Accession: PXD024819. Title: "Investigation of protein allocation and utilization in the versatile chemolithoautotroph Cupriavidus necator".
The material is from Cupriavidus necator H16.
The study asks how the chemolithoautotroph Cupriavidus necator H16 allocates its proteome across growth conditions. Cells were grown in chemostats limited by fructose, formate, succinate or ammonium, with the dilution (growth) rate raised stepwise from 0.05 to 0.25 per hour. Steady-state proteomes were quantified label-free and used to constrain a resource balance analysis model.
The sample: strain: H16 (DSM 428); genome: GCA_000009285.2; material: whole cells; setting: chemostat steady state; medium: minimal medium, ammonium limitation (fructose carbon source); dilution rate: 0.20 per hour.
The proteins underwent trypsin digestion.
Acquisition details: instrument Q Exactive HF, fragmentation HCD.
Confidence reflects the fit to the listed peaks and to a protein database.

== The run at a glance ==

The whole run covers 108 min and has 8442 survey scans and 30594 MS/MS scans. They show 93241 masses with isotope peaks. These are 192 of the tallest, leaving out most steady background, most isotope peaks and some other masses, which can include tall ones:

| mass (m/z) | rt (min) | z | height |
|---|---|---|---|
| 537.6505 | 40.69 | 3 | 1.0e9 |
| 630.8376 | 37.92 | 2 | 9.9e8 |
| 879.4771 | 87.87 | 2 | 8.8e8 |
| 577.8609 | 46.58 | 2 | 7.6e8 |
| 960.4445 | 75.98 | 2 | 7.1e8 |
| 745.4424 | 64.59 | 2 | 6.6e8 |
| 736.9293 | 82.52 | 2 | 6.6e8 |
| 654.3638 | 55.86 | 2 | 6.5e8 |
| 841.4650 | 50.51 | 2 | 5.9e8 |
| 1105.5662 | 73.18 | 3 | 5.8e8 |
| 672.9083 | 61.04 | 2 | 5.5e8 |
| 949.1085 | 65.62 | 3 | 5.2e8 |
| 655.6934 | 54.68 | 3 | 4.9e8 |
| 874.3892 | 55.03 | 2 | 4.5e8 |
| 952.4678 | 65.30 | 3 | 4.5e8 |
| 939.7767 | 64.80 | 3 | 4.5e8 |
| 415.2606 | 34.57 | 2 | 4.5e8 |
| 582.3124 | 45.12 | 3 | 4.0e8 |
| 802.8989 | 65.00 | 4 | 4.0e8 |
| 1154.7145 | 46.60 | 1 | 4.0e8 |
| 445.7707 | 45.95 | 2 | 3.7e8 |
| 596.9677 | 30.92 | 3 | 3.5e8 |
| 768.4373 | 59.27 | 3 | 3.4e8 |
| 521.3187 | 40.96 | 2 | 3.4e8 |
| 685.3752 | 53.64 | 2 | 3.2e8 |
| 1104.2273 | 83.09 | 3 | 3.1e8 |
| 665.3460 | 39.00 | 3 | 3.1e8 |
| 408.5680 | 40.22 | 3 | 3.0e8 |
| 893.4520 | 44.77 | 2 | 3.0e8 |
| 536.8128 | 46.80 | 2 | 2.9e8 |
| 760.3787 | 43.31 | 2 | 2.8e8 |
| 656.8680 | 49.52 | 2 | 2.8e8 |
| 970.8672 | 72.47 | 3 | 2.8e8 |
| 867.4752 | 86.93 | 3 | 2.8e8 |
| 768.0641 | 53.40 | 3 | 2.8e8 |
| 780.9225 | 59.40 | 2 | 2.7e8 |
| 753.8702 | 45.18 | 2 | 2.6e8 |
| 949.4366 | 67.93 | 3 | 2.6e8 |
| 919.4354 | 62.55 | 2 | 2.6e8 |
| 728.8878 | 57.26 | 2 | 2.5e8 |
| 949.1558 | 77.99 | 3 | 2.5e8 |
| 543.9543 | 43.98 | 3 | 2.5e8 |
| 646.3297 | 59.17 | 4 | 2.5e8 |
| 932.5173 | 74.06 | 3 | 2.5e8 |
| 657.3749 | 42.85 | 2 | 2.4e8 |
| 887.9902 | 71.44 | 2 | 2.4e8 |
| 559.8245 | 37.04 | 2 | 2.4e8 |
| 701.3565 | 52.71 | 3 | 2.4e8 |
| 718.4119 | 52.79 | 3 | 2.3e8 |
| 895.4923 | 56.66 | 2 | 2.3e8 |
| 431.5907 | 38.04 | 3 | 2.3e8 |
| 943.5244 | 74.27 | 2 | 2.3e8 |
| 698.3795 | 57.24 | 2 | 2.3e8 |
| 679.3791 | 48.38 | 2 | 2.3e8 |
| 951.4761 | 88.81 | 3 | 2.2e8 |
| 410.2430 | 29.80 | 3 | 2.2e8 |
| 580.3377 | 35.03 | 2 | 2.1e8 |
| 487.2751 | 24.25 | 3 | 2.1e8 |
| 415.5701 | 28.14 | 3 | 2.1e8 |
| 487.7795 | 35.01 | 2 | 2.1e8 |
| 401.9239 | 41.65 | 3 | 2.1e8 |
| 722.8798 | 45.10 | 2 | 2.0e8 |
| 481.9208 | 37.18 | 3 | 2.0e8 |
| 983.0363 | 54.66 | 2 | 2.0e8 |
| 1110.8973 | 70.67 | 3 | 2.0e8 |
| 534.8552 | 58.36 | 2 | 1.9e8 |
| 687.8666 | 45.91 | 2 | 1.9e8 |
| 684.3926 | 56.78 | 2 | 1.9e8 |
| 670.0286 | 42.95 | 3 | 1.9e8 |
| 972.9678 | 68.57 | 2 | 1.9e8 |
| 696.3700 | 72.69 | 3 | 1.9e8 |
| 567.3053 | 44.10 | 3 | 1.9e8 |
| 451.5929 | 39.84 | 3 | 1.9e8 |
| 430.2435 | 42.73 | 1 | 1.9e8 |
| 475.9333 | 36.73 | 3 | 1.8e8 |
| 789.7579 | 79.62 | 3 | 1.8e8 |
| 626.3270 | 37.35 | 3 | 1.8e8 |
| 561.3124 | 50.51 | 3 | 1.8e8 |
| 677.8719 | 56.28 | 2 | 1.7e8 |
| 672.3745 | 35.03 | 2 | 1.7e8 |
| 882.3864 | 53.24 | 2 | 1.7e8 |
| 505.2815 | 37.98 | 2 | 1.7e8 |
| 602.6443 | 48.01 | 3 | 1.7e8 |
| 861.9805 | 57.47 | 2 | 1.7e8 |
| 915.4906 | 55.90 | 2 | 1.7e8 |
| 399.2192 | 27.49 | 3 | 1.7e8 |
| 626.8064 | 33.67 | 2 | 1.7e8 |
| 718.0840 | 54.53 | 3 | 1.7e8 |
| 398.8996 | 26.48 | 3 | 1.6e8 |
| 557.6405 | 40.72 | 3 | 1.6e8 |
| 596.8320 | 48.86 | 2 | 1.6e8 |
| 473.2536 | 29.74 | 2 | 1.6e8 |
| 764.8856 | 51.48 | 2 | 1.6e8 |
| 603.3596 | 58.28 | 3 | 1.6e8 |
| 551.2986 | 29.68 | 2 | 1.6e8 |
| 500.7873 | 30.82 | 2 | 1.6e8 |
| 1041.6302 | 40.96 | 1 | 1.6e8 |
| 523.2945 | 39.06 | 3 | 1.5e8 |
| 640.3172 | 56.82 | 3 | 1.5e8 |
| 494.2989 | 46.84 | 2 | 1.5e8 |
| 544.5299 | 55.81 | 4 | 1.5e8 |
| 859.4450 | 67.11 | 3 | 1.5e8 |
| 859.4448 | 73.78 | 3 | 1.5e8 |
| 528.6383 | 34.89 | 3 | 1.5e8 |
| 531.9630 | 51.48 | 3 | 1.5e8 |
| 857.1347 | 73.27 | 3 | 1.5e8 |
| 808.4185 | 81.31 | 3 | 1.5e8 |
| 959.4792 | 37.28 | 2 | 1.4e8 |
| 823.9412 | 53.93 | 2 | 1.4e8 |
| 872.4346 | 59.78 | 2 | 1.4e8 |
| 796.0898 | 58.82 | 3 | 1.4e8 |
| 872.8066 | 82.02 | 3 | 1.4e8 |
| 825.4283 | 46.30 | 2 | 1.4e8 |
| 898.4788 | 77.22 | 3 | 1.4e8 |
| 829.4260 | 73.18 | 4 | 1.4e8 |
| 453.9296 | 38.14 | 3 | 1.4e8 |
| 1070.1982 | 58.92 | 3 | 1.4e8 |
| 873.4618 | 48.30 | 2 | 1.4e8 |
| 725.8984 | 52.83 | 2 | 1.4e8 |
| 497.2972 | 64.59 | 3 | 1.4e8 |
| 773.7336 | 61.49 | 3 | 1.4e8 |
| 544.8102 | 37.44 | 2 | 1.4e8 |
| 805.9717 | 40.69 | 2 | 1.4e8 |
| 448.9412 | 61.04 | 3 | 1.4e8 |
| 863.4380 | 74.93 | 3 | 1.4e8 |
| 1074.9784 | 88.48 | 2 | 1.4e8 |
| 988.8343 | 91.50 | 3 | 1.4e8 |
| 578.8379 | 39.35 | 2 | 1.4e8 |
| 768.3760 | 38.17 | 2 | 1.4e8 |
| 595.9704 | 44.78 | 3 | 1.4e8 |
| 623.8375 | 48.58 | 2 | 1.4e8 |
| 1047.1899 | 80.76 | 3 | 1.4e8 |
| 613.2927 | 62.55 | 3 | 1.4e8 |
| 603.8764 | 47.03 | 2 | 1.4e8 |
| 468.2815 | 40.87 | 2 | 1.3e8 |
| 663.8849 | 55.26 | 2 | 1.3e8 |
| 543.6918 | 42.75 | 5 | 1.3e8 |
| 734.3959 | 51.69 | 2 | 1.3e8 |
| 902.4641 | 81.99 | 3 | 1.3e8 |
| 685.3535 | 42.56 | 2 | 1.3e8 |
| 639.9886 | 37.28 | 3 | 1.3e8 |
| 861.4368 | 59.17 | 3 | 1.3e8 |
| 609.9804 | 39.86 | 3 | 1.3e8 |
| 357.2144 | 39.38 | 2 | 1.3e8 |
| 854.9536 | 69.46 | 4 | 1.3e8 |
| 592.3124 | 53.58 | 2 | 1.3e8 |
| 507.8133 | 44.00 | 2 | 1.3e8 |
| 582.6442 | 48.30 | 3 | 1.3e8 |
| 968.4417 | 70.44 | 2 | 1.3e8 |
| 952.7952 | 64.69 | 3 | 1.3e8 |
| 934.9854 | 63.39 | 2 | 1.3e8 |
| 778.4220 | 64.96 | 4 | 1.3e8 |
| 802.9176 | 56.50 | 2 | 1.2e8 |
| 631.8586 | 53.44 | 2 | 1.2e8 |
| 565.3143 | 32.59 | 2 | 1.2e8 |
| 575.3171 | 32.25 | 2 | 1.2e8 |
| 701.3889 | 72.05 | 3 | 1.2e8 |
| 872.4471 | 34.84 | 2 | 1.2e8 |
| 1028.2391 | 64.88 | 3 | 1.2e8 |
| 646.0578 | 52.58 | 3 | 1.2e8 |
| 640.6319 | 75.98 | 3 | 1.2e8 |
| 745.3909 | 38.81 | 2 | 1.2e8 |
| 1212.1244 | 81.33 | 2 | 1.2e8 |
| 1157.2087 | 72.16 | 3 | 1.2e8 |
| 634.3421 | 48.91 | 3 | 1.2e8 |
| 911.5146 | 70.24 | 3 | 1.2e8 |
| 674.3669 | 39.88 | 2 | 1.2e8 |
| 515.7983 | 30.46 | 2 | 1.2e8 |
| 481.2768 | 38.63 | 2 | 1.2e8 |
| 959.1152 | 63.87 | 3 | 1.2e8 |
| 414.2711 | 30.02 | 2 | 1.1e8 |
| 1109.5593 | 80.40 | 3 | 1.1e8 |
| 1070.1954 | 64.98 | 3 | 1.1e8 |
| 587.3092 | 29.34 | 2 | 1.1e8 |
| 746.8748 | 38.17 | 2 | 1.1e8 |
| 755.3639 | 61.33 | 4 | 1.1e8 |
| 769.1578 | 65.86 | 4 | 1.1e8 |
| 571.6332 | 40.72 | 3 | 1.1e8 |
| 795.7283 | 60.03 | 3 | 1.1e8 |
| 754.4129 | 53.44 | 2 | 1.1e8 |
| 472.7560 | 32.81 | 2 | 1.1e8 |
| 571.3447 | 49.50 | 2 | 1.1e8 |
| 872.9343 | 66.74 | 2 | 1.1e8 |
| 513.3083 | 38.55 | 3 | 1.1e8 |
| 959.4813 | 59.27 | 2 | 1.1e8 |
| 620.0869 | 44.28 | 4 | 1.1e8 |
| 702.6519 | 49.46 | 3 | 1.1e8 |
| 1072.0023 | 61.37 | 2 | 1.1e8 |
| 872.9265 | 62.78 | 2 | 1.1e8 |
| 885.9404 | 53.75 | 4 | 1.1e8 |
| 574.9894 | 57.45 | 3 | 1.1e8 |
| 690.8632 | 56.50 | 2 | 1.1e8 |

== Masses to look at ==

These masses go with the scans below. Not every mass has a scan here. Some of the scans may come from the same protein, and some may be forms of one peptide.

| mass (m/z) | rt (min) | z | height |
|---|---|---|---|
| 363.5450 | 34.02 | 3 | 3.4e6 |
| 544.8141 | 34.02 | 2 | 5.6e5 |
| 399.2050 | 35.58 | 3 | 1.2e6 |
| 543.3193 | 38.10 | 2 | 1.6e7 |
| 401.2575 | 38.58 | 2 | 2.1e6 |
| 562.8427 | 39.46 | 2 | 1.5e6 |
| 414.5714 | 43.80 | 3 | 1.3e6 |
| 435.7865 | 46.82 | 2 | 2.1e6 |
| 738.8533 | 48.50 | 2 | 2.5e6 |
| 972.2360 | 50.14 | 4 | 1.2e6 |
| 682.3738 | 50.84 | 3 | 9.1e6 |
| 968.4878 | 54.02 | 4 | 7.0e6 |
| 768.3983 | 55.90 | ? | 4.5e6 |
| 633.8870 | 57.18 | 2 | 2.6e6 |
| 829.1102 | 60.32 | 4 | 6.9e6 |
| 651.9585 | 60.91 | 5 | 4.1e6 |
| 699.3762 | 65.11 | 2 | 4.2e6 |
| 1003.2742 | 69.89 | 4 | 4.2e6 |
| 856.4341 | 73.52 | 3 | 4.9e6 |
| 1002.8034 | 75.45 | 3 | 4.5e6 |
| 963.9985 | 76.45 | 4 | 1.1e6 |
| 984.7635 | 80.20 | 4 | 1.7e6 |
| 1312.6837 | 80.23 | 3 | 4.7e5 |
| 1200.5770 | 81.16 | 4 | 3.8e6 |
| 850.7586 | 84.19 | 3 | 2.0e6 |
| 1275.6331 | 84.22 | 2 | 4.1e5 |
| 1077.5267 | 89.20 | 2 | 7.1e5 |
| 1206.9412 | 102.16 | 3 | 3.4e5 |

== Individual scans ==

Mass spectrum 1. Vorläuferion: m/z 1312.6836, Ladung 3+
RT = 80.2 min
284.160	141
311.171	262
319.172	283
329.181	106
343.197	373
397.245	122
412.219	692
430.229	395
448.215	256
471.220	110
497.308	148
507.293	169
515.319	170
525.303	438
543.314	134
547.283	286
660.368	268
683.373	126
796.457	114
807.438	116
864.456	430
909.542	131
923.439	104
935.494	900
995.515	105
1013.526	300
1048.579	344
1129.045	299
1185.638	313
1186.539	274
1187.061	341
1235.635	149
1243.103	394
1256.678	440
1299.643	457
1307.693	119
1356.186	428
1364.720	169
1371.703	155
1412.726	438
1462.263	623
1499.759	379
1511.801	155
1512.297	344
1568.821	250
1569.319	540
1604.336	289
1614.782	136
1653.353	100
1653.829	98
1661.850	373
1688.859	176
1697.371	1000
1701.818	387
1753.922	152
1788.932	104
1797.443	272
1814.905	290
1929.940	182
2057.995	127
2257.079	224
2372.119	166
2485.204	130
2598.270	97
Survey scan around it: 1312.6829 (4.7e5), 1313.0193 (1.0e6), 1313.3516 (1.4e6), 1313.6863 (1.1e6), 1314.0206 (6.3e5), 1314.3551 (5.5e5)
Peaks accounted for: y3 +SGR (319.172), y4 +E (448.215), y5 +V (547.283), y6 +I (660.368), y7 +F (807.438), y8 +G (864.456), y9 +A (935.494), y10 +I (1048.579), y11 +H (1185.638), y12 +A (1256.678), y13 +D (1371.703), y14 +Q (1499.759), y15 +D (1614.782), y16 +S (1701.818), y17 +I (1814.905), y18 +D (1929.940), y19 +Q (2057.995), y21 +AQ (2257.079), y21++ (1129.045), y22 +D (2372.119), y23 +L (2485.204), y23++ (1243.103), y24 +L (2598.270), y24++ (1299.643), y25++ +L (1356.186), y26++ +I (1412.726), y27++ +V (1462.263), y28++ +V (1511.801), y29++ +N (1568.821), y30++ +A (1604.336), y31++ +D (1661.850), y32++ +A (1697.371), y33++ +I (1753.922), y34++ +S (1797.443), b3 +TLQ (343.197), b4 +S (430.229), b5 +I (543.314), b10 (1013.526), y32-NH3++ (1688.859), b4-H2O (412.219), b5-H2O (525.303), b10-H2O (995.515), a5 (515.319), int. LQS-H2O (311.171), int. LQS (329.181), y28++ isotope (1512.297), y29++ isotope (1569.319)
Peptide: TLQSIADANVVILLLDAQQDISDQDAHIAGFIVESGR 99%

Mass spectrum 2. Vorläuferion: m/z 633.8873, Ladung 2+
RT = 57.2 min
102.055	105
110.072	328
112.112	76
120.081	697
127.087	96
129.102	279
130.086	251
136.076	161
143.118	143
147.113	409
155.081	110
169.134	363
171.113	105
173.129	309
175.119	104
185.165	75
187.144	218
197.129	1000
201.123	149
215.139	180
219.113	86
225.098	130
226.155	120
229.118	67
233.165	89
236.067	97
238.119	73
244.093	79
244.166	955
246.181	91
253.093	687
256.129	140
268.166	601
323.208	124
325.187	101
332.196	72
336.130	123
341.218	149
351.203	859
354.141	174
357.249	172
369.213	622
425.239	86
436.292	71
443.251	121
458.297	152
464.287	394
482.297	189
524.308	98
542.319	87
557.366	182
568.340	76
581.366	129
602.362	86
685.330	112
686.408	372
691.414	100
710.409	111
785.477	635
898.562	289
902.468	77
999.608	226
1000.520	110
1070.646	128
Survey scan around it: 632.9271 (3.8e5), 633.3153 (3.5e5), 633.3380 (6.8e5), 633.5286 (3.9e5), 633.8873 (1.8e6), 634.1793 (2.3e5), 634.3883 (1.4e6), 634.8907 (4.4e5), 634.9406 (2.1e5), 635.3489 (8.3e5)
Peaks accounted for: none
Peptide: unknown
A peptide near this m/z would explain some peaks: DHTLFALVDGHVQFAVK (3+), giving y1 (147.113), y2 (246.181), b2 (253.093), b3 (354.141), y4 (464.287), b6 (685.330), y6 (691.414), y9 (1000.520)

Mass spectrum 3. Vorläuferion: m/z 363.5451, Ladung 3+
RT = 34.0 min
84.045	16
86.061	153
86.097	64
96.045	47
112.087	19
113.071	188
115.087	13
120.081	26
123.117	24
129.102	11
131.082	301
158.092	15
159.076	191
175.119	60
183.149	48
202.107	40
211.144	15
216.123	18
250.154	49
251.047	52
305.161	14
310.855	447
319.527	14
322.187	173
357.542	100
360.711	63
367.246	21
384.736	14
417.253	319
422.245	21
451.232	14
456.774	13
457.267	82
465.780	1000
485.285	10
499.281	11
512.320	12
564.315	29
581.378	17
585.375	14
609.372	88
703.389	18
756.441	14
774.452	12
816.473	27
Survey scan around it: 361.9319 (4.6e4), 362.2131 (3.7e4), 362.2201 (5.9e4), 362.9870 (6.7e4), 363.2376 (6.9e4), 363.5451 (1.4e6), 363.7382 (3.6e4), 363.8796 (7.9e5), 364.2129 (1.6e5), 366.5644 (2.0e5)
Peaks accounted for: y1 +R (175.119), y2 +F (322.187), y3 +E (451.232), y4 +I (564.315), y5++ +R (360.711), y6++ +L (417.253), y7++ +P (465.780), y7+++ (310.855), b2 +GT (159.076), y1-NH3 (158.092), y2-NH3 (305.161), y5-NH3 (703.389), y6-NH3 (816.473), y7-H2O++ (456.774), y7-NH3++ (457.267), a2 (131.082), parent-H2O+++ (357.542), int. PL-CO (183.149), int. PL (211.144), int. PLR (367.246), int. LRIE (512.320), int. PLRIE (609.372), int. PLRIEF (756.441), imm E-H2O (84.045), imm L/I (86.097), imm R-NH3 (112.087), imm F (120.081)
Peptide: GTPLRIEFR 99%

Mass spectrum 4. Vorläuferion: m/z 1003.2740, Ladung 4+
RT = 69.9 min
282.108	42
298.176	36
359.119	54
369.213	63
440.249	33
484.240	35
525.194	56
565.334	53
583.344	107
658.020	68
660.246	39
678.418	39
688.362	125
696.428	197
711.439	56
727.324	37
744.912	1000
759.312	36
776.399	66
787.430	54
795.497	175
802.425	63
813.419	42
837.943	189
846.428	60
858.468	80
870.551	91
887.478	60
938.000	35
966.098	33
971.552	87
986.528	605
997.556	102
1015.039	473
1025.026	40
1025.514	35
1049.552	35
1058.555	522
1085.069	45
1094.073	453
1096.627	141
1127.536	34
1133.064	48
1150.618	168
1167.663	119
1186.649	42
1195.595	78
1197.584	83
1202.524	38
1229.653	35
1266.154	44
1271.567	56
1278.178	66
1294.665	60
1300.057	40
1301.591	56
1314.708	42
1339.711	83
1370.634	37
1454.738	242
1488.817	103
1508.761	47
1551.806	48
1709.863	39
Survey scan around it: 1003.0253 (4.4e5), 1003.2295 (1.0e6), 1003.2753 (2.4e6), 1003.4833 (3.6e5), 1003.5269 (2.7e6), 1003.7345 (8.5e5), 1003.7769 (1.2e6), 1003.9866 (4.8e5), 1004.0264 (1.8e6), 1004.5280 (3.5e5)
Peaks accounted for: y7 (870.551), y13 (1488.817), y13++ (744.912), y14++ +D (802.425), y15++ +A (837.943), y16++ +V (887.478), y17++ +T (938.000), y18++ +P (986.528), y18+++ (658.020), y19++ +G (1015.039), y20++ +S (1058.555), y21++ +A (1094.073), y22++ +I (1150.618), y24++ +SA (1229.653), y25++ +P (1278.178), b4 (369.213), b6 +TL (583.344), b7 +I (696.428), b8 +V (795.497), b10 +SD (997.556), b11 +V (1096.627), b12 +A (1167.663), b14 +GD (1339.711), b15 +D (1454.738), b18 +PSA (1709.863), y10-NH3 (1186.649), y20-H2O++ (1049.552), y21-H2O++ (1085.069), b6-H2O (565.334), b7-H2O (678.418), int. PVT (298.176), int. AGDD (359.119), int. PSAIA (440.249), int. PTVAD (484.240)
Peptide: APVTTLIVSDVAGDDPSAIASGPTVADPSTFADALEILRR with an M+1 precursor 98%

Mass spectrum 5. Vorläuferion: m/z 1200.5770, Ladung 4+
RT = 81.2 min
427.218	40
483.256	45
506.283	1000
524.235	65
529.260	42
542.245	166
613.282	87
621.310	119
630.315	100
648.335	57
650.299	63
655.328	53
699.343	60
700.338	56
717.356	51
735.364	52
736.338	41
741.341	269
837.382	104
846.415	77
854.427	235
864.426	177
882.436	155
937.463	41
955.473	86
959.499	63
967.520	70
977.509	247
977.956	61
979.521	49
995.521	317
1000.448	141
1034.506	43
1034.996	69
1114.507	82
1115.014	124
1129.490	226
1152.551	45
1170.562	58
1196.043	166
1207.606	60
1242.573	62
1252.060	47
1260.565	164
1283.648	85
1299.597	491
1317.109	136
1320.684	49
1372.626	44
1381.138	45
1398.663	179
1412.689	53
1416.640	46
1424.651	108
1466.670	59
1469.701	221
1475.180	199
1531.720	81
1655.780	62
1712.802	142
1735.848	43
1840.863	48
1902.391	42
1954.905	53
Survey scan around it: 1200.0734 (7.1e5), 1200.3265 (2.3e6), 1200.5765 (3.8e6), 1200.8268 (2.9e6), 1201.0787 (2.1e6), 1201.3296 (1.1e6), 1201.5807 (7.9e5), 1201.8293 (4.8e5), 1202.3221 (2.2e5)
Peaks accounted for: none
Peptide: unidentified

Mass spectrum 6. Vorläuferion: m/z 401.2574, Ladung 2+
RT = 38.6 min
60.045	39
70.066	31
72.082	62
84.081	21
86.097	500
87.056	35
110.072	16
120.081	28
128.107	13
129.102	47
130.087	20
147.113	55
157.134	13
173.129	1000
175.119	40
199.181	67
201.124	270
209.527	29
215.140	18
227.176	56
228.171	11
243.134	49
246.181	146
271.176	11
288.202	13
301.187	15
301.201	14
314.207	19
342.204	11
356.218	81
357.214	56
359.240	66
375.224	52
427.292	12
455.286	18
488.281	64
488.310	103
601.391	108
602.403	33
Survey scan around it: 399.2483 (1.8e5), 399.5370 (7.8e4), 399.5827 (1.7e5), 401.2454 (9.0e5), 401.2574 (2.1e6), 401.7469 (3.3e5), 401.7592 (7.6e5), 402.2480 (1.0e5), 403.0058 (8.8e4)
Peaks accounted for: y1 +K (147.113), y2 +V (246.181), y3 +E (375.224), y4 +L (488.310), y5 +I (601.391), y5++ (301.201), b2 +SL (201.124), b3 +I (314.207), b4 +L (427.292), y1-H2O (129.102), y1-NH3 (130.087), y2-H2O (228.171), y3-H2O (357.214), a1 (60.045), a2 (173.129), int. LI-CO (199.181), int. LE-CO (215.140), int. LI (227.176), int. LE (243.134), int. LEV (342.204), int. ILE (356.218), int. ILEV (455.286), imm V (72.082), imm K-NH3 (84.081), imm L/I (86.097)
Peptide: SLILEVK 98%

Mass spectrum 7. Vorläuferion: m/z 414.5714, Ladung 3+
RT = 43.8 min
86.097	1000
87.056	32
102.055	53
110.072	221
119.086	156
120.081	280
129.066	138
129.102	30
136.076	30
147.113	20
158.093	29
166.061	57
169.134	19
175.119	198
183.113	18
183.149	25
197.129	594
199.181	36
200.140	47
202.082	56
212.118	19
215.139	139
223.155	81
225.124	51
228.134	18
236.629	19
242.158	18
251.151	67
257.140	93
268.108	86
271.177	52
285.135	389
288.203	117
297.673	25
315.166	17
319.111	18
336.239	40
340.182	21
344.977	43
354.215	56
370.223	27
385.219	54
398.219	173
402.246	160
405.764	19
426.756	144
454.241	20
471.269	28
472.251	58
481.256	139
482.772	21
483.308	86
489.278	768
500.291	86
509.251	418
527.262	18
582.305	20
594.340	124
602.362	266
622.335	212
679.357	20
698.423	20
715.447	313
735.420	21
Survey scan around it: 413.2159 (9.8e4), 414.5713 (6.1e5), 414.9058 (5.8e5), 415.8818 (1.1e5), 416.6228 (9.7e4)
Peaks accounted for: y1 +R (175.119), y2 +L (288.203), y3 +N (402.246), y4 +S (489.278), y5 +I (602.362), y6 +I (715.447), y7++ +H (426.756), y8++ +F (500.291), b4 (527.262), y1-NH3 (158.093), y2-NH3 (271.177), y3-NH3 (385.219), y4-H2O (471.269), y4-NH3 (472.251), y4-NH3++ (236.629), y6-NH3 (698.423), b2-H2O (225.124), b4-H2O (509.251), b5-H2O (622.335), b6-H2O (735.420), a1 (102.055), a2 (215.139), int. NL-CO (200.140), int. SN (202.082), int. HI-CO (223.155), int. NL (228.134), int. HI (251.151), int. FH-CO (257.140), int. FH (285.135), int. ISN (315.166), int. IFH (398.219), imm L/I (86.097), imm N (87.056), imm H (110.072), imm F (120.081)
Peptide: EIFHIISNLR 99%

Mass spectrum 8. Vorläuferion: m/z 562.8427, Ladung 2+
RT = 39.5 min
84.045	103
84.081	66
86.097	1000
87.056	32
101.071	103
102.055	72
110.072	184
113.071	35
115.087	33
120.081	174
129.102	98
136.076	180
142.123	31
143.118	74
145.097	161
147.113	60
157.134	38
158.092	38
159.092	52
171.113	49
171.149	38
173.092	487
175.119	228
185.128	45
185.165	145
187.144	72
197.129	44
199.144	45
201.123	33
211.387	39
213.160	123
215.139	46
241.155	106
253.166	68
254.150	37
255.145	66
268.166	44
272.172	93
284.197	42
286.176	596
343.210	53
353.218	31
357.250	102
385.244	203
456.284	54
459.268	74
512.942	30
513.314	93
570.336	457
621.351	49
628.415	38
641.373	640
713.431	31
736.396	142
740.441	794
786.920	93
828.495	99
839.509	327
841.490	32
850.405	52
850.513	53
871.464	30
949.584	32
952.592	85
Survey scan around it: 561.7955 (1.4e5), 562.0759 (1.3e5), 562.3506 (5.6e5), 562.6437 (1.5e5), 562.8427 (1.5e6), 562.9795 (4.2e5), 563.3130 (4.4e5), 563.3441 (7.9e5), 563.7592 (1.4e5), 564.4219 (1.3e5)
Peaks accounted for: y1 +R (175.119), y2 +P (272.172), y3 +A (343.210), y5 +GL (513.314), y6 +G (570.336), y7 +A (641.373), y8 +V (740.441), y9 +V (839.509), y10 +L (952.592), b2 +TA (173.092), b3 +L (286.176), b4 +V (385.244), y1-NH3 (158.092), y2-NH3 (255.145), b3-H2O (268.166), a2 (145.097), a4 (357.250), int. VA-CO (143.118), int. AL-CO (157.134), int. VA (171.113), int. VV-CO (171.149), int. AL (185.128), int. LV-CO (185.165), int. VV (199.144), int. LV (213.160), int. ALV (284.197), imm L/I (86.097)
Peptide: TALVVAGGLAPR 99%

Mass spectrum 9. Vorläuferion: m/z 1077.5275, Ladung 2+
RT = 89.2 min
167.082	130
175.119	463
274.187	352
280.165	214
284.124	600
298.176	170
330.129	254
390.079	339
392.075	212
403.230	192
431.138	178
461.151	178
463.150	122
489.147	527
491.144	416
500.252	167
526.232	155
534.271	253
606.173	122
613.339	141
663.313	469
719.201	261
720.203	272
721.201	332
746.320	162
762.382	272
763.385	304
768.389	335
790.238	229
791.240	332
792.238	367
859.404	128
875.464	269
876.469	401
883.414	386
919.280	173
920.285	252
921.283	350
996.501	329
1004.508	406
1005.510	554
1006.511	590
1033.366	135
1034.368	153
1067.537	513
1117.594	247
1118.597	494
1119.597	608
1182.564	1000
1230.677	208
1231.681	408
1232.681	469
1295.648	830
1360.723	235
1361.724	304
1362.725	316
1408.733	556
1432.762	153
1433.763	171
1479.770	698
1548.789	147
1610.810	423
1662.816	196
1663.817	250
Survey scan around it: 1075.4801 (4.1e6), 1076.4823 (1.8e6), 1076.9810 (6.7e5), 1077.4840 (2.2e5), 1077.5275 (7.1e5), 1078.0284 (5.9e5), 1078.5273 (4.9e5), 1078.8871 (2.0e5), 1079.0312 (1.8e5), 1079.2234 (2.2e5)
Peaks accounted for: y1 +R (175.119), y6 (768.389), y7 +D (883.414), y8 +L (996.501), y9 +A (1067.537), y9++ (534.271), y10 +D (1182.564), y11 +L (1295.648), y12 +L (1408.733), y13 +A (1479.770), y14 +M (1610.810), b7 (746.320), b8 +L (859.404), b5-H2O (526.232), int. PSL-H2O (280.165), int. PSL (298.176), int. PSLMA (500.252), int. PSLMAL (613.339)
Peptide: DMPSLMALLDALDTYSLER 99%

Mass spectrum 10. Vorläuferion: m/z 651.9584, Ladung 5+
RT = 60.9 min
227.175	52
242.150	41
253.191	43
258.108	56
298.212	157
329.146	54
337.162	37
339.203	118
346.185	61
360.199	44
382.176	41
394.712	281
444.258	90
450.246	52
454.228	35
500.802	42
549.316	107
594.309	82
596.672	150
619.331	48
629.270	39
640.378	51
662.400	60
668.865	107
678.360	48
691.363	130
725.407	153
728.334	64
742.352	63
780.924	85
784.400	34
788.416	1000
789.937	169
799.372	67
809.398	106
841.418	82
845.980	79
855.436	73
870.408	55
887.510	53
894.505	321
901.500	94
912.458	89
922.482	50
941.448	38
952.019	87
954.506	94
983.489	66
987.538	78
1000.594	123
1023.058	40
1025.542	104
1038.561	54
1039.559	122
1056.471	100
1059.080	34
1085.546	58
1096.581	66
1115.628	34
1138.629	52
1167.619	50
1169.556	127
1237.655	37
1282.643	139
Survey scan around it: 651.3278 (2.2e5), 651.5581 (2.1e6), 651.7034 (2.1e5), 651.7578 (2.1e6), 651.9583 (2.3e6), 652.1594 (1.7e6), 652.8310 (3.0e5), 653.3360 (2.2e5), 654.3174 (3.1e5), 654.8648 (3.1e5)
Peaks accounted for: y4 (360.199), y6 +PH (594.309), y7 +P (691.363), y7++ (346.185), y8 +P (788.416), y8++ (394.712), y9 +L (901.500), y10 +H (1038.561), y12 +AQ (1237.655), y12++ (619.331), y13++ +V (668.865), y14++ +I (725.407), y16++ +LQ (845.980), y17++ +P (894.505), y17+++ (596.672), y18++ +D (952.019), y19++ +A (987.538), y20++ +A (1023.058), b3 +ALL (298.212), b10 (1039.559), b11 +V (1138.629), y15-NH3++ (780.924), int. LL (227.175), int. LQ (242.150), int. AAD (258.108), int. AAAD (329.146), int. AQH (337.162), int. PLQ (339.203), int. AQHL (450.246), int. DPLQ (454.228)
Peptide: ALLLDSFHAAVAAADPLQIVAQHLPPPHAGGR with an M+2 precursor 99%

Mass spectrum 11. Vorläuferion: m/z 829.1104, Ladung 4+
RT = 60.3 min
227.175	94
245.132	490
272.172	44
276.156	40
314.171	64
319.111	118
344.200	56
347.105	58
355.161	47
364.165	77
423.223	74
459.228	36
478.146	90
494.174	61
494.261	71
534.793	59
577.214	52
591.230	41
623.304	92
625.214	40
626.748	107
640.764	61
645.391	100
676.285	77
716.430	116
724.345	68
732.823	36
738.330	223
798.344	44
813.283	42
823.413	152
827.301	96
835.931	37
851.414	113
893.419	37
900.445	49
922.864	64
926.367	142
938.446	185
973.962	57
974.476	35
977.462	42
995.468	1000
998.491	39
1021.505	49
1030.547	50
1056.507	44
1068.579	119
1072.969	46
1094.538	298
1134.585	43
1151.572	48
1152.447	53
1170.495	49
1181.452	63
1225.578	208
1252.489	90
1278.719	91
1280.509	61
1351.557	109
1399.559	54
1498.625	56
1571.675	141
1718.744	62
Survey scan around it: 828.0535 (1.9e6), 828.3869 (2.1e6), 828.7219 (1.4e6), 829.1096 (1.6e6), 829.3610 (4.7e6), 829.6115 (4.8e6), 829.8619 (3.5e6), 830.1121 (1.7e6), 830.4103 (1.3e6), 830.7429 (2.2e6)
Peaks accounted for: none
Peptide: unknown

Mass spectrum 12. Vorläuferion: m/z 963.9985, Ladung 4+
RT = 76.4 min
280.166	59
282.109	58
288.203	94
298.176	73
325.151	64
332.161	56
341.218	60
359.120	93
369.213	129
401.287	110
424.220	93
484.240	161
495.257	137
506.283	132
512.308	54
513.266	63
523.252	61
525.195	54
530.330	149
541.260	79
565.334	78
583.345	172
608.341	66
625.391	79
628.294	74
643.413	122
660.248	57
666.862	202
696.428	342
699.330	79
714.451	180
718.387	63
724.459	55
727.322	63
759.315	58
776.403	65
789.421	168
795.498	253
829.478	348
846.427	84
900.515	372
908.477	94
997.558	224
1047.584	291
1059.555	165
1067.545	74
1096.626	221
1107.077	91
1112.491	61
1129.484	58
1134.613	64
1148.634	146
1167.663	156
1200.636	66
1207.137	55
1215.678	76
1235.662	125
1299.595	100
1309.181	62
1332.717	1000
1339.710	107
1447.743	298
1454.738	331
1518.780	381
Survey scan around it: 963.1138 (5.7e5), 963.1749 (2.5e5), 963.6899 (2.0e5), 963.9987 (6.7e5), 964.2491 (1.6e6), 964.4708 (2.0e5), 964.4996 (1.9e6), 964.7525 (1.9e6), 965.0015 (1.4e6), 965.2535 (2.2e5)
Peaks accounted for: y2 +LR (288.203), y3 +I (401.287), y4 +E (530.330), y5 +L (643.413), y6 +A (714.451), y7 +D (829.478), y8 +A (900.515), y9 +F (1047.584), y10 +T (1148.634), y11 +S (1235.662), y12 +P (1332.717), y12++ (666.862), y13 +D (1447.743), y14 +A (1518.780), y17++ +PTV (908.477), b4 (369.213), b6 +TL (583.345), b7 +I (696.428), b8 +V (795.498), b10 +SD (997.558), b11 +V (1096.626), b12 +A (1167.663), b14 +GD (1339.710), b15 +D (1454.738), b6-H2O (565.334), a4 (341.218), int. PVT-H2O (280.166), int. PVT (298.176), int. AGDD (359.120), int. PTVAD (484.240), int. PVTTL (512.308), int. PVTTLI (625.391)
Peptide: APVTTLIVSDVAGDDPSAIASGPTVADPSTFADALEILR 99%

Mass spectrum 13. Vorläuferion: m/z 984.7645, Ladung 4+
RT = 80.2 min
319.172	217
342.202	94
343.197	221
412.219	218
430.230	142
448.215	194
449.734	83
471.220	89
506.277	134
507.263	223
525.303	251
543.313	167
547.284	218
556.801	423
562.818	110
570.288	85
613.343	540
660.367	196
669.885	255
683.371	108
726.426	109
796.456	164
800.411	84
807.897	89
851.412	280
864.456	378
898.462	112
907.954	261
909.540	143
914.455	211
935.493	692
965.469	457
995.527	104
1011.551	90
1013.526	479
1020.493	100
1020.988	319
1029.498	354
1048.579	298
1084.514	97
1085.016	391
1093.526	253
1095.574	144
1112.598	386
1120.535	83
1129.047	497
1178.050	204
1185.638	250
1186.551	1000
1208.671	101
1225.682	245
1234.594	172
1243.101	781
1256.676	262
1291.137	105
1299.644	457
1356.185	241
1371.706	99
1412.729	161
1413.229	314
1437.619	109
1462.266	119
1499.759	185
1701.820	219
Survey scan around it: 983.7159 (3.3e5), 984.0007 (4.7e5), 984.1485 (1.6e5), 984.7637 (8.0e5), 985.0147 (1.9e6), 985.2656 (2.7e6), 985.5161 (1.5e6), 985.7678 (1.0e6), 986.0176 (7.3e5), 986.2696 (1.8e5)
Same neutral mass as scan 1, at another charge and at about the same time. Recurring here: that scan's y14, y16, y21++, y23++, y24++, y25++, y26++ and y27++.
Peaks accounted for: y3 +SGR (319.172), y4 +E (448.215), y5 +V (547.284), y6 +I (660.367), y8 +GF (864.456), y9 +A (935.493), y10 +I (1048.579), y11 +H (1185.638), y12 +A (1256.676), y13 +D (1371.706), y14 +Q (1499.759), y15++ +D (807.897), y16 +S (1701.820), y16++ (851.412), y17++ +I (907.954), y18++ +D (965.469), y19++ +Q (1029.498), y20++ +Q (1093.526), y21++ +A (1129.047), y22++ +D (1186.551), y23++ +L (1243.101), y24++ +L (1299.644), y25++ +L (1356.185), y26++ +I (1412.729), y27++ +V (1462.266), b3 +TLQ (343.197), b4 +S (430.230), b5 +I (543.313), b8 +ADA (800.411), b9 +N (914.455), b10 +V (1013.526), b11 +V (1112.598), b12 +I (1225.682), y19-H2O++ (1020.493), y19-NH3++ (1020.988), y20-H2O++ (1084.514), y20-NH3++ (1085.016), y21-NH3++ (1120.535), y22-NH3++ (1178.050), y23-NH3++ (1234.594), y24-NH3++ (1291.137), b4-H2O (412.219), b5-H2O (525.303), b11-NH3 (1095.574), int. LLD (342.202), y26++ isotope (1413.229)
Peptide: TLQSIADANVVILLLDAQQDISDQDAHIAGFIVESGR 99%

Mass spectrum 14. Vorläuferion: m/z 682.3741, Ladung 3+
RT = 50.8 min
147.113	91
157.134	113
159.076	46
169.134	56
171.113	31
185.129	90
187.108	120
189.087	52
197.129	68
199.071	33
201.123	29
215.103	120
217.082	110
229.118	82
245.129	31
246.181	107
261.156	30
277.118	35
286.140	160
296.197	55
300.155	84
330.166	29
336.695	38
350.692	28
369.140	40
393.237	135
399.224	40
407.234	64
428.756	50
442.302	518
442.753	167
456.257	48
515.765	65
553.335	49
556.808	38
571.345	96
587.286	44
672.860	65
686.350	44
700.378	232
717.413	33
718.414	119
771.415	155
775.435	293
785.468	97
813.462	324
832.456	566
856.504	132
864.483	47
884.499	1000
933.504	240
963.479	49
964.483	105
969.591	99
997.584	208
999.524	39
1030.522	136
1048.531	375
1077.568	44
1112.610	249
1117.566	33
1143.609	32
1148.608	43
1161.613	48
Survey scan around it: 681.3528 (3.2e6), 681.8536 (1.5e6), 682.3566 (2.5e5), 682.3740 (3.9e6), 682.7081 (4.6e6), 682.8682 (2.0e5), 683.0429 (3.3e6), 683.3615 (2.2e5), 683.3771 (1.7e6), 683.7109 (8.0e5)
Peaks accounted for: y1 +K (147.113), y2 +V (246.181), y4 +PV (442.302), y5 +E (571.345), y6 +F (718.414), y7 +G (775.435), y8 +G (832.456), y9 +T (933.504), y10 +D (1048.531), y11 +I (1161.613), b2 +IG (171.113), b3 +E (300.155), b4 +R (456.257), b6 +PF (700.378), b6++ (350.692), b7 +I (813.462), b7++ (407.234), b8 +A (884.499), b8++ (442.753), b9 +I (997.584), b10 +D (1112.610), b10++ (556.808), y5-H2O (553.335), y10-H2O (1030.522), y10-H2O++ (515.765), y11-H2O (1143.609), y16-H2O++ (864.483), a7 (785.468), a8 (856.504), a9 (969.591), int. IA-CO (157.134), int. TG (159.076), int. PV-CO (169.134), int. IA (185.129), int. DT-CO (189.087), int. PV (197.129), int. DT-H2O (199.071), int. ID-CO (201.123), int. DT (217.082), int. ID (229.118), int. PF (245.129), int. FE (277.118), int. PVV (296.197), int. IDT (330.166)
Peptide: IGERPFIAIDTGGFEPVVK 99%

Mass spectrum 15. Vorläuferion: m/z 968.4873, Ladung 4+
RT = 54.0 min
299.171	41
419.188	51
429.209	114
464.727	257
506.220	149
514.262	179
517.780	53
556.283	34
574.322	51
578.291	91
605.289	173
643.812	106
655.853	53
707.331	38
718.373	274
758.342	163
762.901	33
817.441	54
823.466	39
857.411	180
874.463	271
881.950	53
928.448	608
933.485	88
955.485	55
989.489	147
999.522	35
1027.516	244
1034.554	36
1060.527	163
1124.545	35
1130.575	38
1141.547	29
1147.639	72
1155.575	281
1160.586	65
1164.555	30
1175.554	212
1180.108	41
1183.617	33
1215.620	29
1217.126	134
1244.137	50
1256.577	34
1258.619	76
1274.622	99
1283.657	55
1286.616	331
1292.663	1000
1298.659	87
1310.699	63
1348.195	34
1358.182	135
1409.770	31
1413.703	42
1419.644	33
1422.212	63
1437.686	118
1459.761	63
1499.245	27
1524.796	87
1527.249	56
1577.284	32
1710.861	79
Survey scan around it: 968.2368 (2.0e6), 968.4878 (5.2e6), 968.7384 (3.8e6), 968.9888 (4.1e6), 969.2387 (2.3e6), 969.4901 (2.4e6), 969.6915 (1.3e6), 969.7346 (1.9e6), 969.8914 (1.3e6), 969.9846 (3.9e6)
Peaks accounted for: y3 +DER (419.188), y4 +S (506.220), y5 +V (605.289), y6 +L (718.373), y7 +V (817.441), y8 +G (874.463), y9 +D (989.489), y10 +A (1060.527), y11 +D (1175.554), y12 +V (1274.622), y13 +Y (1437.686), y20++ (1130.575), y21++ +V (1180.108), y22++ +A (1215.620), y23++ +G (1244.137), y24++ +P (1292.663), y25++ +M (1358.182), y26++ +Q (1422.212), b5 (556.283), b7 +SD (758.342), b8 +V (857.411), b8++ (429.209), b9 +A (928.448), b9++ (464.727), b10 +V (1027.516), b10++ (514.262), b11 +Q (1155.575), b11++ (578.291), b12 +M (1286.616), b12++ (643.812), b18++ (933.485), b22++ (1160.586), b23++ +I (1217.126), b24++ +Y (1298.659), b25++ +V (1348.195), b29++ (1527.249), y24-H2O++ (1283.657), y26-NH3++ (1413.703), a10 (999.522), a12 (1258.619), int. AVQ (299.171)
Peptide: RNVGESDVAVQMPGAVVRPGNWIYVDADGVLVSDER with an M+1 precursor 99%

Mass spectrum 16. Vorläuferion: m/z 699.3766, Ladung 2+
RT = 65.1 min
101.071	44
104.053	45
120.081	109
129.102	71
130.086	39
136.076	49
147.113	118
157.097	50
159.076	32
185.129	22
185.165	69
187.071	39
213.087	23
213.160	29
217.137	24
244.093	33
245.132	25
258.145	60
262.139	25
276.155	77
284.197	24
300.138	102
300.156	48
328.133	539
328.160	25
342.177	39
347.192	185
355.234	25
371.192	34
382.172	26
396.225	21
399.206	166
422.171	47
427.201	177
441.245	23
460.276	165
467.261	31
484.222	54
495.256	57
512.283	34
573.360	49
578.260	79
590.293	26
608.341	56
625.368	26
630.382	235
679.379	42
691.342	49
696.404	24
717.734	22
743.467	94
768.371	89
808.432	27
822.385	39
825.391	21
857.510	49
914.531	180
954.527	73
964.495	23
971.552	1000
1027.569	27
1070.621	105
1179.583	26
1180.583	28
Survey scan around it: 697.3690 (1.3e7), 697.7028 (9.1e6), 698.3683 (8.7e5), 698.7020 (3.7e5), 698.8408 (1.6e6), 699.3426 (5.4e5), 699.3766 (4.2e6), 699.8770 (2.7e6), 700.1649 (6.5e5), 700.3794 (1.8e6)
Peaks accounted for: y1 +K (147.113), y2 +E (276.155), y3 +A (347.192), y4 +L (460.276), y5 +L (573.360), y6 +G (630.382), y7 +L (743.467), y8 +N (857.510), y9 +G (914.531), y10 +G (971.552), y11 +V (1070.621), b3 +C(+39.99)AL (328.133), b4 +V (427.201), b5 +G (484.222), b8 +GNL (768.371), b9 +G (825.391), y1-H2O (129.102), y1-NH3 (130.086), y2-H2O (258.145), y10-NH3 (954.527), a3 (300.138), a4 (399.206), int. VG (157.097), int. AL (185.129), int. LV-CO (185.165), int. LV (213.160), int. ALV (284.197), int. VGGN (328.160), int. GGNL (342.177), int. GLLA (355.234)
Peptide: C(+39.99)ALVGGNLGLLAEK 70% / other 30%

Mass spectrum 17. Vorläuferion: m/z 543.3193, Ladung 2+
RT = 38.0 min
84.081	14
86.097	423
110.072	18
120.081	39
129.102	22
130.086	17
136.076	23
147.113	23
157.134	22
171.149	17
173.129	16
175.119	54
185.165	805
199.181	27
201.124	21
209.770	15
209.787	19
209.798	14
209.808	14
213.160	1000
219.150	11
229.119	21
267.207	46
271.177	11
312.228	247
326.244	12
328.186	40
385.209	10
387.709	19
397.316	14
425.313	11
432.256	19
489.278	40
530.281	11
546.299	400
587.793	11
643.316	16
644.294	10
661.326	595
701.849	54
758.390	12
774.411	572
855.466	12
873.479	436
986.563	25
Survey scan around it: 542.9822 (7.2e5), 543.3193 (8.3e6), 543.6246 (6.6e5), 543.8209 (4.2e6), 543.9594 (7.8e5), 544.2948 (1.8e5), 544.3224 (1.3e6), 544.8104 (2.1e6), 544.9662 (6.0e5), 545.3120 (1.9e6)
Peaks accounted for: y1 +R (175.119), y4 +GSL (432.256), y5 +G (489.278), y6 +G (546.299), y7 +D (661.326), y8 +I (774.411), y8++ (387.709), y9 +V (873.479), y10 +L (986.563), b2 +VL (213.160), b3 +V (312.228), b4 +I (425.313), y2-NH3 (271.177), y7-H2O (643.316), y7-NH3 (644.294), y9-H2O (855.466), a2 (185.165), a4 (397.316), int. SL-CO (173.129), int. SL (201.124), int. ID (229.119), int. LVI (326.244), int. VID (328.186), int. VIDG (385.209), imm L/I (86.097)
Peptide: VLVIDGGGSLR 99%

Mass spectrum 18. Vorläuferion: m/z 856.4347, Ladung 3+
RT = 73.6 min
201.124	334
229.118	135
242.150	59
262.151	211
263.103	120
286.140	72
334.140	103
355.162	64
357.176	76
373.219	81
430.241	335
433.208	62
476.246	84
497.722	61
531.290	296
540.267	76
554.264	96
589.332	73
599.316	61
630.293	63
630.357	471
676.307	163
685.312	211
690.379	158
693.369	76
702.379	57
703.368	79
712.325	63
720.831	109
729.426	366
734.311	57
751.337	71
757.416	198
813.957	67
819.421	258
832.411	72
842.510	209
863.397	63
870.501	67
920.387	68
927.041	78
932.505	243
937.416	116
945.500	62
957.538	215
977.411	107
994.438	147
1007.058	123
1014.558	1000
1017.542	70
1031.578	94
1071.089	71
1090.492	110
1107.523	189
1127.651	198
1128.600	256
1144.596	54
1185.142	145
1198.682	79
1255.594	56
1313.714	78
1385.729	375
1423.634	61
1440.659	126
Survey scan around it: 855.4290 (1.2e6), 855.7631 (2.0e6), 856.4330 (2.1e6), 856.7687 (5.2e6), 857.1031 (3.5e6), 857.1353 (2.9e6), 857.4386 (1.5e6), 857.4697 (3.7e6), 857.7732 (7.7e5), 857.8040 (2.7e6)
Peaks accounted for: y3 +PTR (373.219), y4 +G (430.241), y5 +T (531.290), y6 +V (630.357), y7 +V (729.426), y8 +L (842.510), y9 +D (957.538), y10 +G (1014.558), y11 +I (1127.651), y12 +A (1198.682), y13 +D (1313.714), b2 +QL (242.150), b3 +D (357.176), b7 (751.337), b8 +W (937.416), b9 +G (994.438), b9++ (497.722), b10 +L (1107.523), b10++ (554.264), b12++ +FD (685.312), b13 +A (1440.659), b13++ (720.831), b16++ +IGD (863.397), b7-NH3 (734.311), b8-NH3 (920.387), b9-NH3 (977.411), b10-NH3 (1090.492), b12-H2O++ (676.307), b13-NH3 (1423.634), int. LD (229.118), int. FD (263.103), int. IGD (286.140), int. FDA (334.140), int. GLFD (433.208)
Peptide: QLDAHDAWGLFDAIGDLVVTGPTR 99%
Another precursor seems to contribute: SLLDQC(+57.02)LLLKPEQVIETIVDSR (3+), giving b2 (201.124), y2 (262.151), y4 (476.246), y5 (589.332), y6 (690.379), y7 (819.421), y8 (932.505), y9 (1031.578), y12 (1385.729)

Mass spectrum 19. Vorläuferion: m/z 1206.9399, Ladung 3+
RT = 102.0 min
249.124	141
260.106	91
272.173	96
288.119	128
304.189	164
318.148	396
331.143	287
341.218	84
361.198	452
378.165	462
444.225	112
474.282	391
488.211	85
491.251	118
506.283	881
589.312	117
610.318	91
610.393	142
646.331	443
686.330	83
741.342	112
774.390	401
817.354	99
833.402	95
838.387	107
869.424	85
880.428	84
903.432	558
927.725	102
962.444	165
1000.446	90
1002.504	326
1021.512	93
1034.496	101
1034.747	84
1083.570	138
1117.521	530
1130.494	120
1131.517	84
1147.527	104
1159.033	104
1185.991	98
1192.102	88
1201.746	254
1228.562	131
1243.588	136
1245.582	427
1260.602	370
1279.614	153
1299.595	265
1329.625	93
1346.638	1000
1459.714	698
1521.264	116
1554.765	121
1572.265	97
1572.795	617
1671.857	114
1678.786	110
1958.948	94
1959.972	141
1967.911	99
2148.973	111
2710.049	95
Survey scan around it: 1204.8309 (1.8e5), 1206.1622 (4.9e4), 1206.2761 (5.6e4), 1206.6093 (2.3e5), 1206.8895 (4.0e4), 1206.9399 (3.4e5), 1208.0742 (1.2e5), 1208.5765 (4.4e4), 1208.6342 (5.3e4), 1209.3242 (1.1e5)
Peaks accounted for: none
Peptide: unknown

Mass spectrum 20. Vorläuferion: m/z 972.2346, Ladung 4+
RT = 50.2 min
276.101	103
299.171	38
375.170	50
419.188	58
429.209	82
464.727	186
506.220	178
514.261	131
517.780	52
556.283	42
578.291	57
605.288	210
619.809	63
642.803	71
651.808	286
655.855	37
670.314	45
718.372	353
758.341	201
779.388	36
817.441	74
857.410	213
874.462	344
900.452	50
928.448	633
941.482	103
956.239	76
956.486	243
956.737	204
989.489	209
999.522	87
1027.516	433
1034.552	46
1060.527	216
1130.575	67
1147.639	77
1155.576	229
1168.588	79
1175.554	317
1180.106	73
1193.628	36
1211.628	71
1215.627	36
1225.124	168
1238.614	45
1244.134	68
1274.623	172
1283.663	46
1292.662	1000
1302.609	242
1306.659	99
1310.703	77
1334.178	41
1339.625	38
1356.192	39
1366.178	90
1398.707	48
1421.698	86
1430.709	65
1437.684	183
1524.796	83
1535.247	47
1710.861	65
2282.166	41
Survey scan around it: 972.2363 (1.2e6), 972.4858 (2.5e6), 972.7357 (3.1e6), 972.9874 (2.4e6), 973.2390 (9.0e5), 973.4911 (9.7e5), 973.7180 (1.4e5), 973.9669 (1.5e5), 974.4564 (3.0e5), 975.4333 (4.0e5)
Peaks accounted for: y3 +DER (419.188), y4 +S (506.220), y5 +V (605.288), y6 +L (718.372), y7 +V (817.441), y8 +G (874.462), y9 +D (989.489), y10 +A (1060.527), y11 +D (1175.554), y12 +V (1274.623), y13 +Y (1437.684), y20++ (1130.575), y21++ +V (1180.106), y22++ +A (1215.627), y23++ +G (1244.134), y24++ +P (1292.662), y25++ +M(+15.99) (1366.178), b5 (556.283), b7 +SD (758.341), b8 +V (857.410), b8++ (429.209), b9 +A (928.448), b9++ (464.727), b10 +V (1027.516), b10++ (514.261), b11 +Q (1155.576), b11++ (578.291), b12 +M(+15.99) (1302.609), b12++ (651.808), b18++ (941.482), b22++ (1168.588), b22+++ (779.388), b23++ +I (1225.124), b24++ +Y (1306.659), b25++ +V (1356.192), b29++ (1535.247), y24-H2O++ (1283.663), y25-CH4SO++ (1334.178), y26-NH3++ (1421.698), b12-CH4SO (1238.614), b12-H2O++ (642.803), a9 (900.452), a10 (999.522), parent-CH4SO++++ (956.239), int. QM(+15.99) (276.101), int. AVQ (299.171), int. VQM(+15.99) (375.170), parent-CH4SO++++ isotope (956.486), parent-CH4SO++++ 2nd isotope (956.737)
Peptide: RNVGESDVAVQM(+15.99)PGAVVRPGNWIYVDADGVLVSDER 99%

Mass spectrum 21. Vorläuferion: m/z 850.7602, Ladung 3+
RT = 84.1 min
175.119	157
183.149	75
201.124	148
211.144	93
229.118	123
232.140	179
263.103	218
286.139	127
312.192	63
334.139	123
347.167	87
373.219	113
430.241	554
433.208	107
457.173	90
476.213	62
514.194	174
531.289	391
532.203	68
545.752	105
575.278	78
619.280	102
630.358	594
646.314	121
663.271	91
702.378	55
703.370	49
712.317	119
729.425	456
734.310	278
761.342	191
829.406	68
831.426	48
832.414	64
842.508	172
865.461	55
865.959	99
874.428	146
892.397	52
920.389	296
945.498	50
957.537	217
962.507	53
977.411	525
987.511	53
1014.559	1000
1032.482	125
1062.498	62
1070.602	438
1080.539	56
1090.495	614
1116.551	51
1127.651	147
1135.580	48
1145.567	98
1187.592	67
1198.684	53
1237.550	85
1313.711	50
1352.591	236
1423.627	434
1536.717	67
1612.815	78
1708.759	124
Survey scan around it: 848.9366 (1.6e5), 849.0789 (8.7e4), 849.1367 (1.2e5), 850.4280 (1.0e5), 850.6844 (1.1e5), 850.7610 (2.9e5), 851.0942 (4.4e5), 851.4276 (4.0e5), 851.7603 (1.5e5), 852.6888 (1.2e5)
Against scan 18, the neutral mass is about 17.02 Da lighter. Shared peaks include that scan's y6, y7, y8, y9, y10, y11, y12 and y13. Moved by the same mass, divided by the ion's charge: that scan's b7 to 734.310, b8 to 920.389, b9 to 977.411, b10 to 1090.495, b10++ to 545.752.
Peaks accounted for: y1 +R (175.119), y3 +PT (373.219), y4 +G (430.241), y5 +T (531.289), y6 +V (630.358), y7 +V (729.425), y8 +L (842.508), y9 +D (957.537), y10 +G (1014.559), y11 +I (1127.651), y12 +A (1198.684), y13 +D (1313.711), b6 (663.271), b7 +A (734.310), b8 +W (920.389), b9 +G (977.411), b10 +L (1090.495), b10++ (545.752), b11++ +F (619.280), b12 +D (1352.591), b13 +A (1423.627), b13++ (712.317), b14 +I (1536.717), b16 +GD (1708.759), a8 (892.397), a10 (1062.498), int. VT (201.124), int. LD (229.118), int. FD (263.103), int. IGD (286.139), int. FDA (334.139), int. GLFD (433.208)
Peptide: (-17.03)-QLDAHDAWGLFDAIGDLVVTGPTR 99%

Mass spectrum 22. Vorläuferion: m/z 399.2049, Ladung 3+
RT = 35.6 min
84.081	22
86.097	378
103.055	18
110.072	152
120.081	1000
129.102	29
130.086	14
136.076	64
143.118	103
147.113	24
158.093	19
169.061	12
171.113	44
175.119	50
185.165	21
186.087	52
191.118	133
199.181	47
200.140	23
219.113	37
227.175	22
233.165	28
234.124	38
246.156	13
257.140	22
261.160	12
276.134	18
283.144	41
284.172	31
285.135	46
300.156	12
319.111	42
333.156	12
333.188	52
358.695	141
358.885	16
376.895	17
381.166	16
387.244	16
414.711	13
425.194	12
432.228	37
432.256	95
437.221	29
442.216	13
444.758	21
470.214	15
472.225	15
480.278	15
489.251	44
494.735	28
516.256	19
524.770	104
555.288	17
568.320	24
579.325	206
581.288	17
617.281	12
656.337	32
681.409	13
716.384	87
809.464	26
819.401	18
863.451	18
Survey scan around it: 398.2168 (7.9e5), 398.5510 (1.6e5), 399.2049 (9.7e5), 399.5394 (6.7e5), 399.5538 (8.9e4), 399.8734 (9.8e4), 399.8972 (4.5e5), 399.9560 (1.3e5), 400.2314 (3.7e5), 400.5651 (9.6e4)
Peaks accounted for: y1 +R (175.119), y2 +A (246.156), y3 +S (333.188), y4 +V (432.256), y5 +F (579.325), y6 +H (716.384), y6++ (358.695), y7 +F (863.451), y7++ (432.228), y8++ +N (489.251), y9++ +A (524.770), b2 +FA (219.113), b3 +N (333.156), b5 +FH (617.281), y1-NH3 (158.093), y9-NH3++ (516.256), a2 (191.118), int. AN (186.087), int. FH-CO (257.140), int. FH (285.135), int. ANFH (470.214), imm H (110.072), imm F (120.081)
Peptide: FANFHFVSAR 99%

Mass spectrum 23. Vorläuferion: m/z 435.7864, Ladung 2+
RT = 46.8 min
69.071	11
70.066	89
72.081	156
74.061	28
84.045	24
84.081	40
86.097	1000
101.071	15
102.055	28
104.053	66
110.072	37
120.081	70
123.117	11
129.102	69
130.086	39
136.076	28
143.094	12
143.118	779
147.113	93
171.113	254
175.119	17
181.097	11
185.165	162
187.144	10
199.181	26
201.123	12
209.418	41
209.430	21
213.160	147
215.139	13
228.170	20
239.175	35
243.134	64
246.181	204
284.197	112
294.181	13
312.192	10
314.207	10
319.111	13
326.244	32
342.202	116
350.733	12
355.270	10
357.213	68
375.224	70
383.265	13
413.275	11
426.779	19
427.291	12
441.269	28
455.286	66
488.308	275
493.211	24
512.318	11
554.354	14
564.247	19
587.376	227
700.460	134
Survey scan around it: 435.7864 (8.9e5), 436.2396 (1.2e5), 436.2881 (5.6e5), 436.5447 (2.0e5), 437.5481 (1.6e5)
Peaks accounted for: y1 +K (147.113), y2 +V (246.181), y3 +E (375.224), y4 +L (488.308), y5 +V (587.376), y6 +L (700.460), y6++ (350.733), b2 +GL (171.113), b3 +L (284.197), b4 +V (383.265), y1-H2O (129.102), y1-NH3 (130.086), y2-H2O (228.170), y3-H2O (357.213), a2 (143.118), a4 (355.270), parent-H2O++ (426.779), int. LV-CO (185.165), int. LV (213.160), int. LE-CO (215.139), int. LE (243.134), int. LLV (326.244), int. VLE (342.202), int. VLEV (441.269), int. LVLE (455.286), imm V (72.081), imm E-H2O (84.045), imm K-NH3 (84.081), imm L/I (86.097), imm E (102.055)
Peptide: GLLVLEVK 99%

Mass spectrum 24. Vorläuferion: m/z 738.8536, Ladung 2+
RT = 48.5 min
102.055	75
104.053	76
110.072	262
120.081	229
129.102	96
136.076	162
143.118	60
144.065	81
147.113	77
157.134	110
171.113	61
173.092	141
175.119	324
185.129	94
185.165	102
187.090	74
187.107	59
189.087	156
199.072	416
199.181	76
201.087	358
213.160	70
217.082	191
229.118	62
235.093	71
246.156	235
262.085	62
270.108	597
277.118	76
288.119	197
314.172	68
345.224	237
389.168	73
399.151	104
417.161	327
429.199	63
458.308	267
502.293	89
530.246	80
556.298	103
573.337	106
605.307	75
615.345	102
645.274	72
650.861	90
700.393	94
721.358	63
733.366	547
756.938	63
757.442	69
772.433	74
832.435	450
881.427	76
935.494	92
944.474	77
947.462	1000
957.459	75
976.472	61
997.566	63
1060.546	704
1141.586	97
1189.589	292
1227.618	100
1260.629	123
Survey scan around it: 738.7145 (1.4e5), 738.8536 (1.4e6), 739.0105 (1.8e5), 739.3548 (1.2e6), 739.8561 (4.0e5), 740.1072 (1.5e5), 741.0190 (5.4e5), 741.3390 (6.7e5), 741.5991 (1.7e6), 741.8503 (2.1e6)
Peaks accounted for: y1 +R (175.119), y3 +GI (345.224), y4 +I (458.308), y5 +D (573.337), y6 +C(+57.02) (733.366), y7 +V (832.435), y8 +D (947.462), y9 +L (1060.546), y10 +E (1189.589), y11 +A (1260.629), b2 +DT (217.082), b3 +A (288.119), b4 +E (417.161), b5 +L (530.246), b6 +D (645.274), b2-H2O (199.072), b3-H2O (270.108), b4-H2O (399.151), a2 (189.087), a4 (389.168), int. IG-CO (143.118), int. IG (171.113), int. TA (173.092), int. AE (201.087), int. LD (229.118), int. AEL (314.172), int. AELD (429.199), imm E (102.055)
Peptide: DTAELDVC(+57.02)DIGIR 99%

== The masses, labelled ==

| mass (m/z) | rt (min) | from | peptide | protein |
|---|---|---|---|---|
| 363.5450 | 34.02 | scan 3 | GTPLRIEFR | der |
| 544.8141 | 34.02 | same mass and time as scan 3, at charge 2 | GTPLRIEFR | der |
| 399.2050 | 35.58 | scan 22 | FANFHFVSAR | der |
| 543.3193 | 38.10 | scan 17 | VLVIDGGGSLR | H16_A2230 |
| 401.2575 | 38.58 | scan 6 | SLILEVK | ABC transporter ATP-binding protein (Q0K5L2) |
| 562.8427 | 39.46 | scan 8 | TALVVAGGLAPR | ATPase involved in DNA replication initiation (Q0K767) |
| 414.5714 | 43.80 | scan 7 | EIFHIISNLR | ABC transporter ATP-binding protein (Q0K5L2) |
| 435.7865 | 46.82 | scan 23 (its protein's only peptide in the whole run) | GLLVLEVK | DNA helicase II (Q0K6B1) (rests on one peptide) |
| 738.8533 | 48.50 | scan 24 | DTAELDVC(+57.02)DIGIR | H16_A2230 |
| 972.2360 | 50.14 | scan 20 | RNVGESDVAVQM(+15.99)PGAVVRPGNWIYVDADGVLVSDER | H16_A2230 |
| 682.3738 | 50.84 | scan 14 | IGERPFIAIDTGGFEPVVK | der |
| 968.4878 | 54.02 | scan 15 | RNVGESDVAVQMPGAVVRPGNWIYVDADGVLVSDER with an M+1 precursor | H16_A2230 |
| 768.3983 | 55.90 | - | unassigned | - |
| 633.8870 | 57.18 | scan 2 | unassigned | - |
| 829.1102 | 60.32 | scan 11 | unassigned | - |
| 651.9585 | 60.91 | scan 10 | ALLLDSFHAAVAAADPLQIVAQHLPPPHAGGR with an M+2 precursor | ldhA |
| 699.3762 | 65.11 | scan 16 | C(+39.99)ALVGGNLGLLAEK (uncertain) | H16_A2230, if the peptide is right |
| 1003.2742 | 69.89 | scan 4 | APVTTLIVSDVAGDDPSAIASGPTVADPSTFADALEILRR with an M+1 precursor | ldhA |
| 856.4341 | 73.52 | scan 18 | QLDAHDAWGLFDAIGDLVVTGPTR | ldhA |
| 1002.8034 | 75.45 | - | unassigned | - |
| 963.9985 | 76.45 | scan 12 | APVTTLIVSDVAGDDPSAIASGPTVADPSTFADALEILR | ldhA |
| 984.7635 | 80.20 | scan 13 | TLQSIADANVVILLLDAQQDISDQDAHIAGFIVESGR | der |
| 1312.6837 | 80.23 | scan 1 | TLQSIADANVVILLLDAQQDISDQDAHIAGFIVESGR | der |
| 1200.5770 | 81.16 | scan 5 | unassigned | - |
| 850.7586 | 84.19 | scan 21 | (-17.03)-QLDAHDAWGLFDAIGDLVVTGPTR | ldhA |
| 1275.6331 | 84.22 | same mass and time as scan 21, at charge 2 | (-17.03)-QLDAHDAWGLFDAIGDLVVTGPTR | ldhA |
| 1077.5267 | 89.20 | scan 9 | DMPSLMALLDALDTYSLER | ATPase involved in DNA replication initiation (Q0K767) |
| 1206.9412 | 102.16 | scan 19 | unassigned | - |

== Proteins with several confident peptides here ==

- Scans 1, 3, 13, 14 and 22: 4 peptides of GTPase Der (der, Q0K966). These scans cover residues 56-74, 265-301, 334-343 and 437-445 of its 456 residues.
- Scans 4, 10, 12, 18 and 21: 4 peptides of Dehydrogenase related to lactate dehydrogenases (ldhA, Q0KEE3). These scans cover residues 11-42, 182-221 and 400-423 of its 435 residues.
- Scans 6 and 7: 2 peptides of ABC transporter ATP-binding protein (H16_A3652, Q0K5L2). These scans cover residues 2-8 and 180-189 of its 247 residues.
- Scans 8 and 9: 2 peptides of ATPase involved in DNA replication initiation (H16_A3079, Q0K767). These scans cover residues 130-141 and 199-217 of its 235 residues.
- Scans 15, 17, 20 and 24: 3 peptides of Putative 4-hydroxy-4-methyl-2-oxoglutarate aldolase (H16_A2230, Q0K9J4). These scans cover residues 65-75, 103-115 and 127-162 of its 165 residues. Scan 16 may belong here too.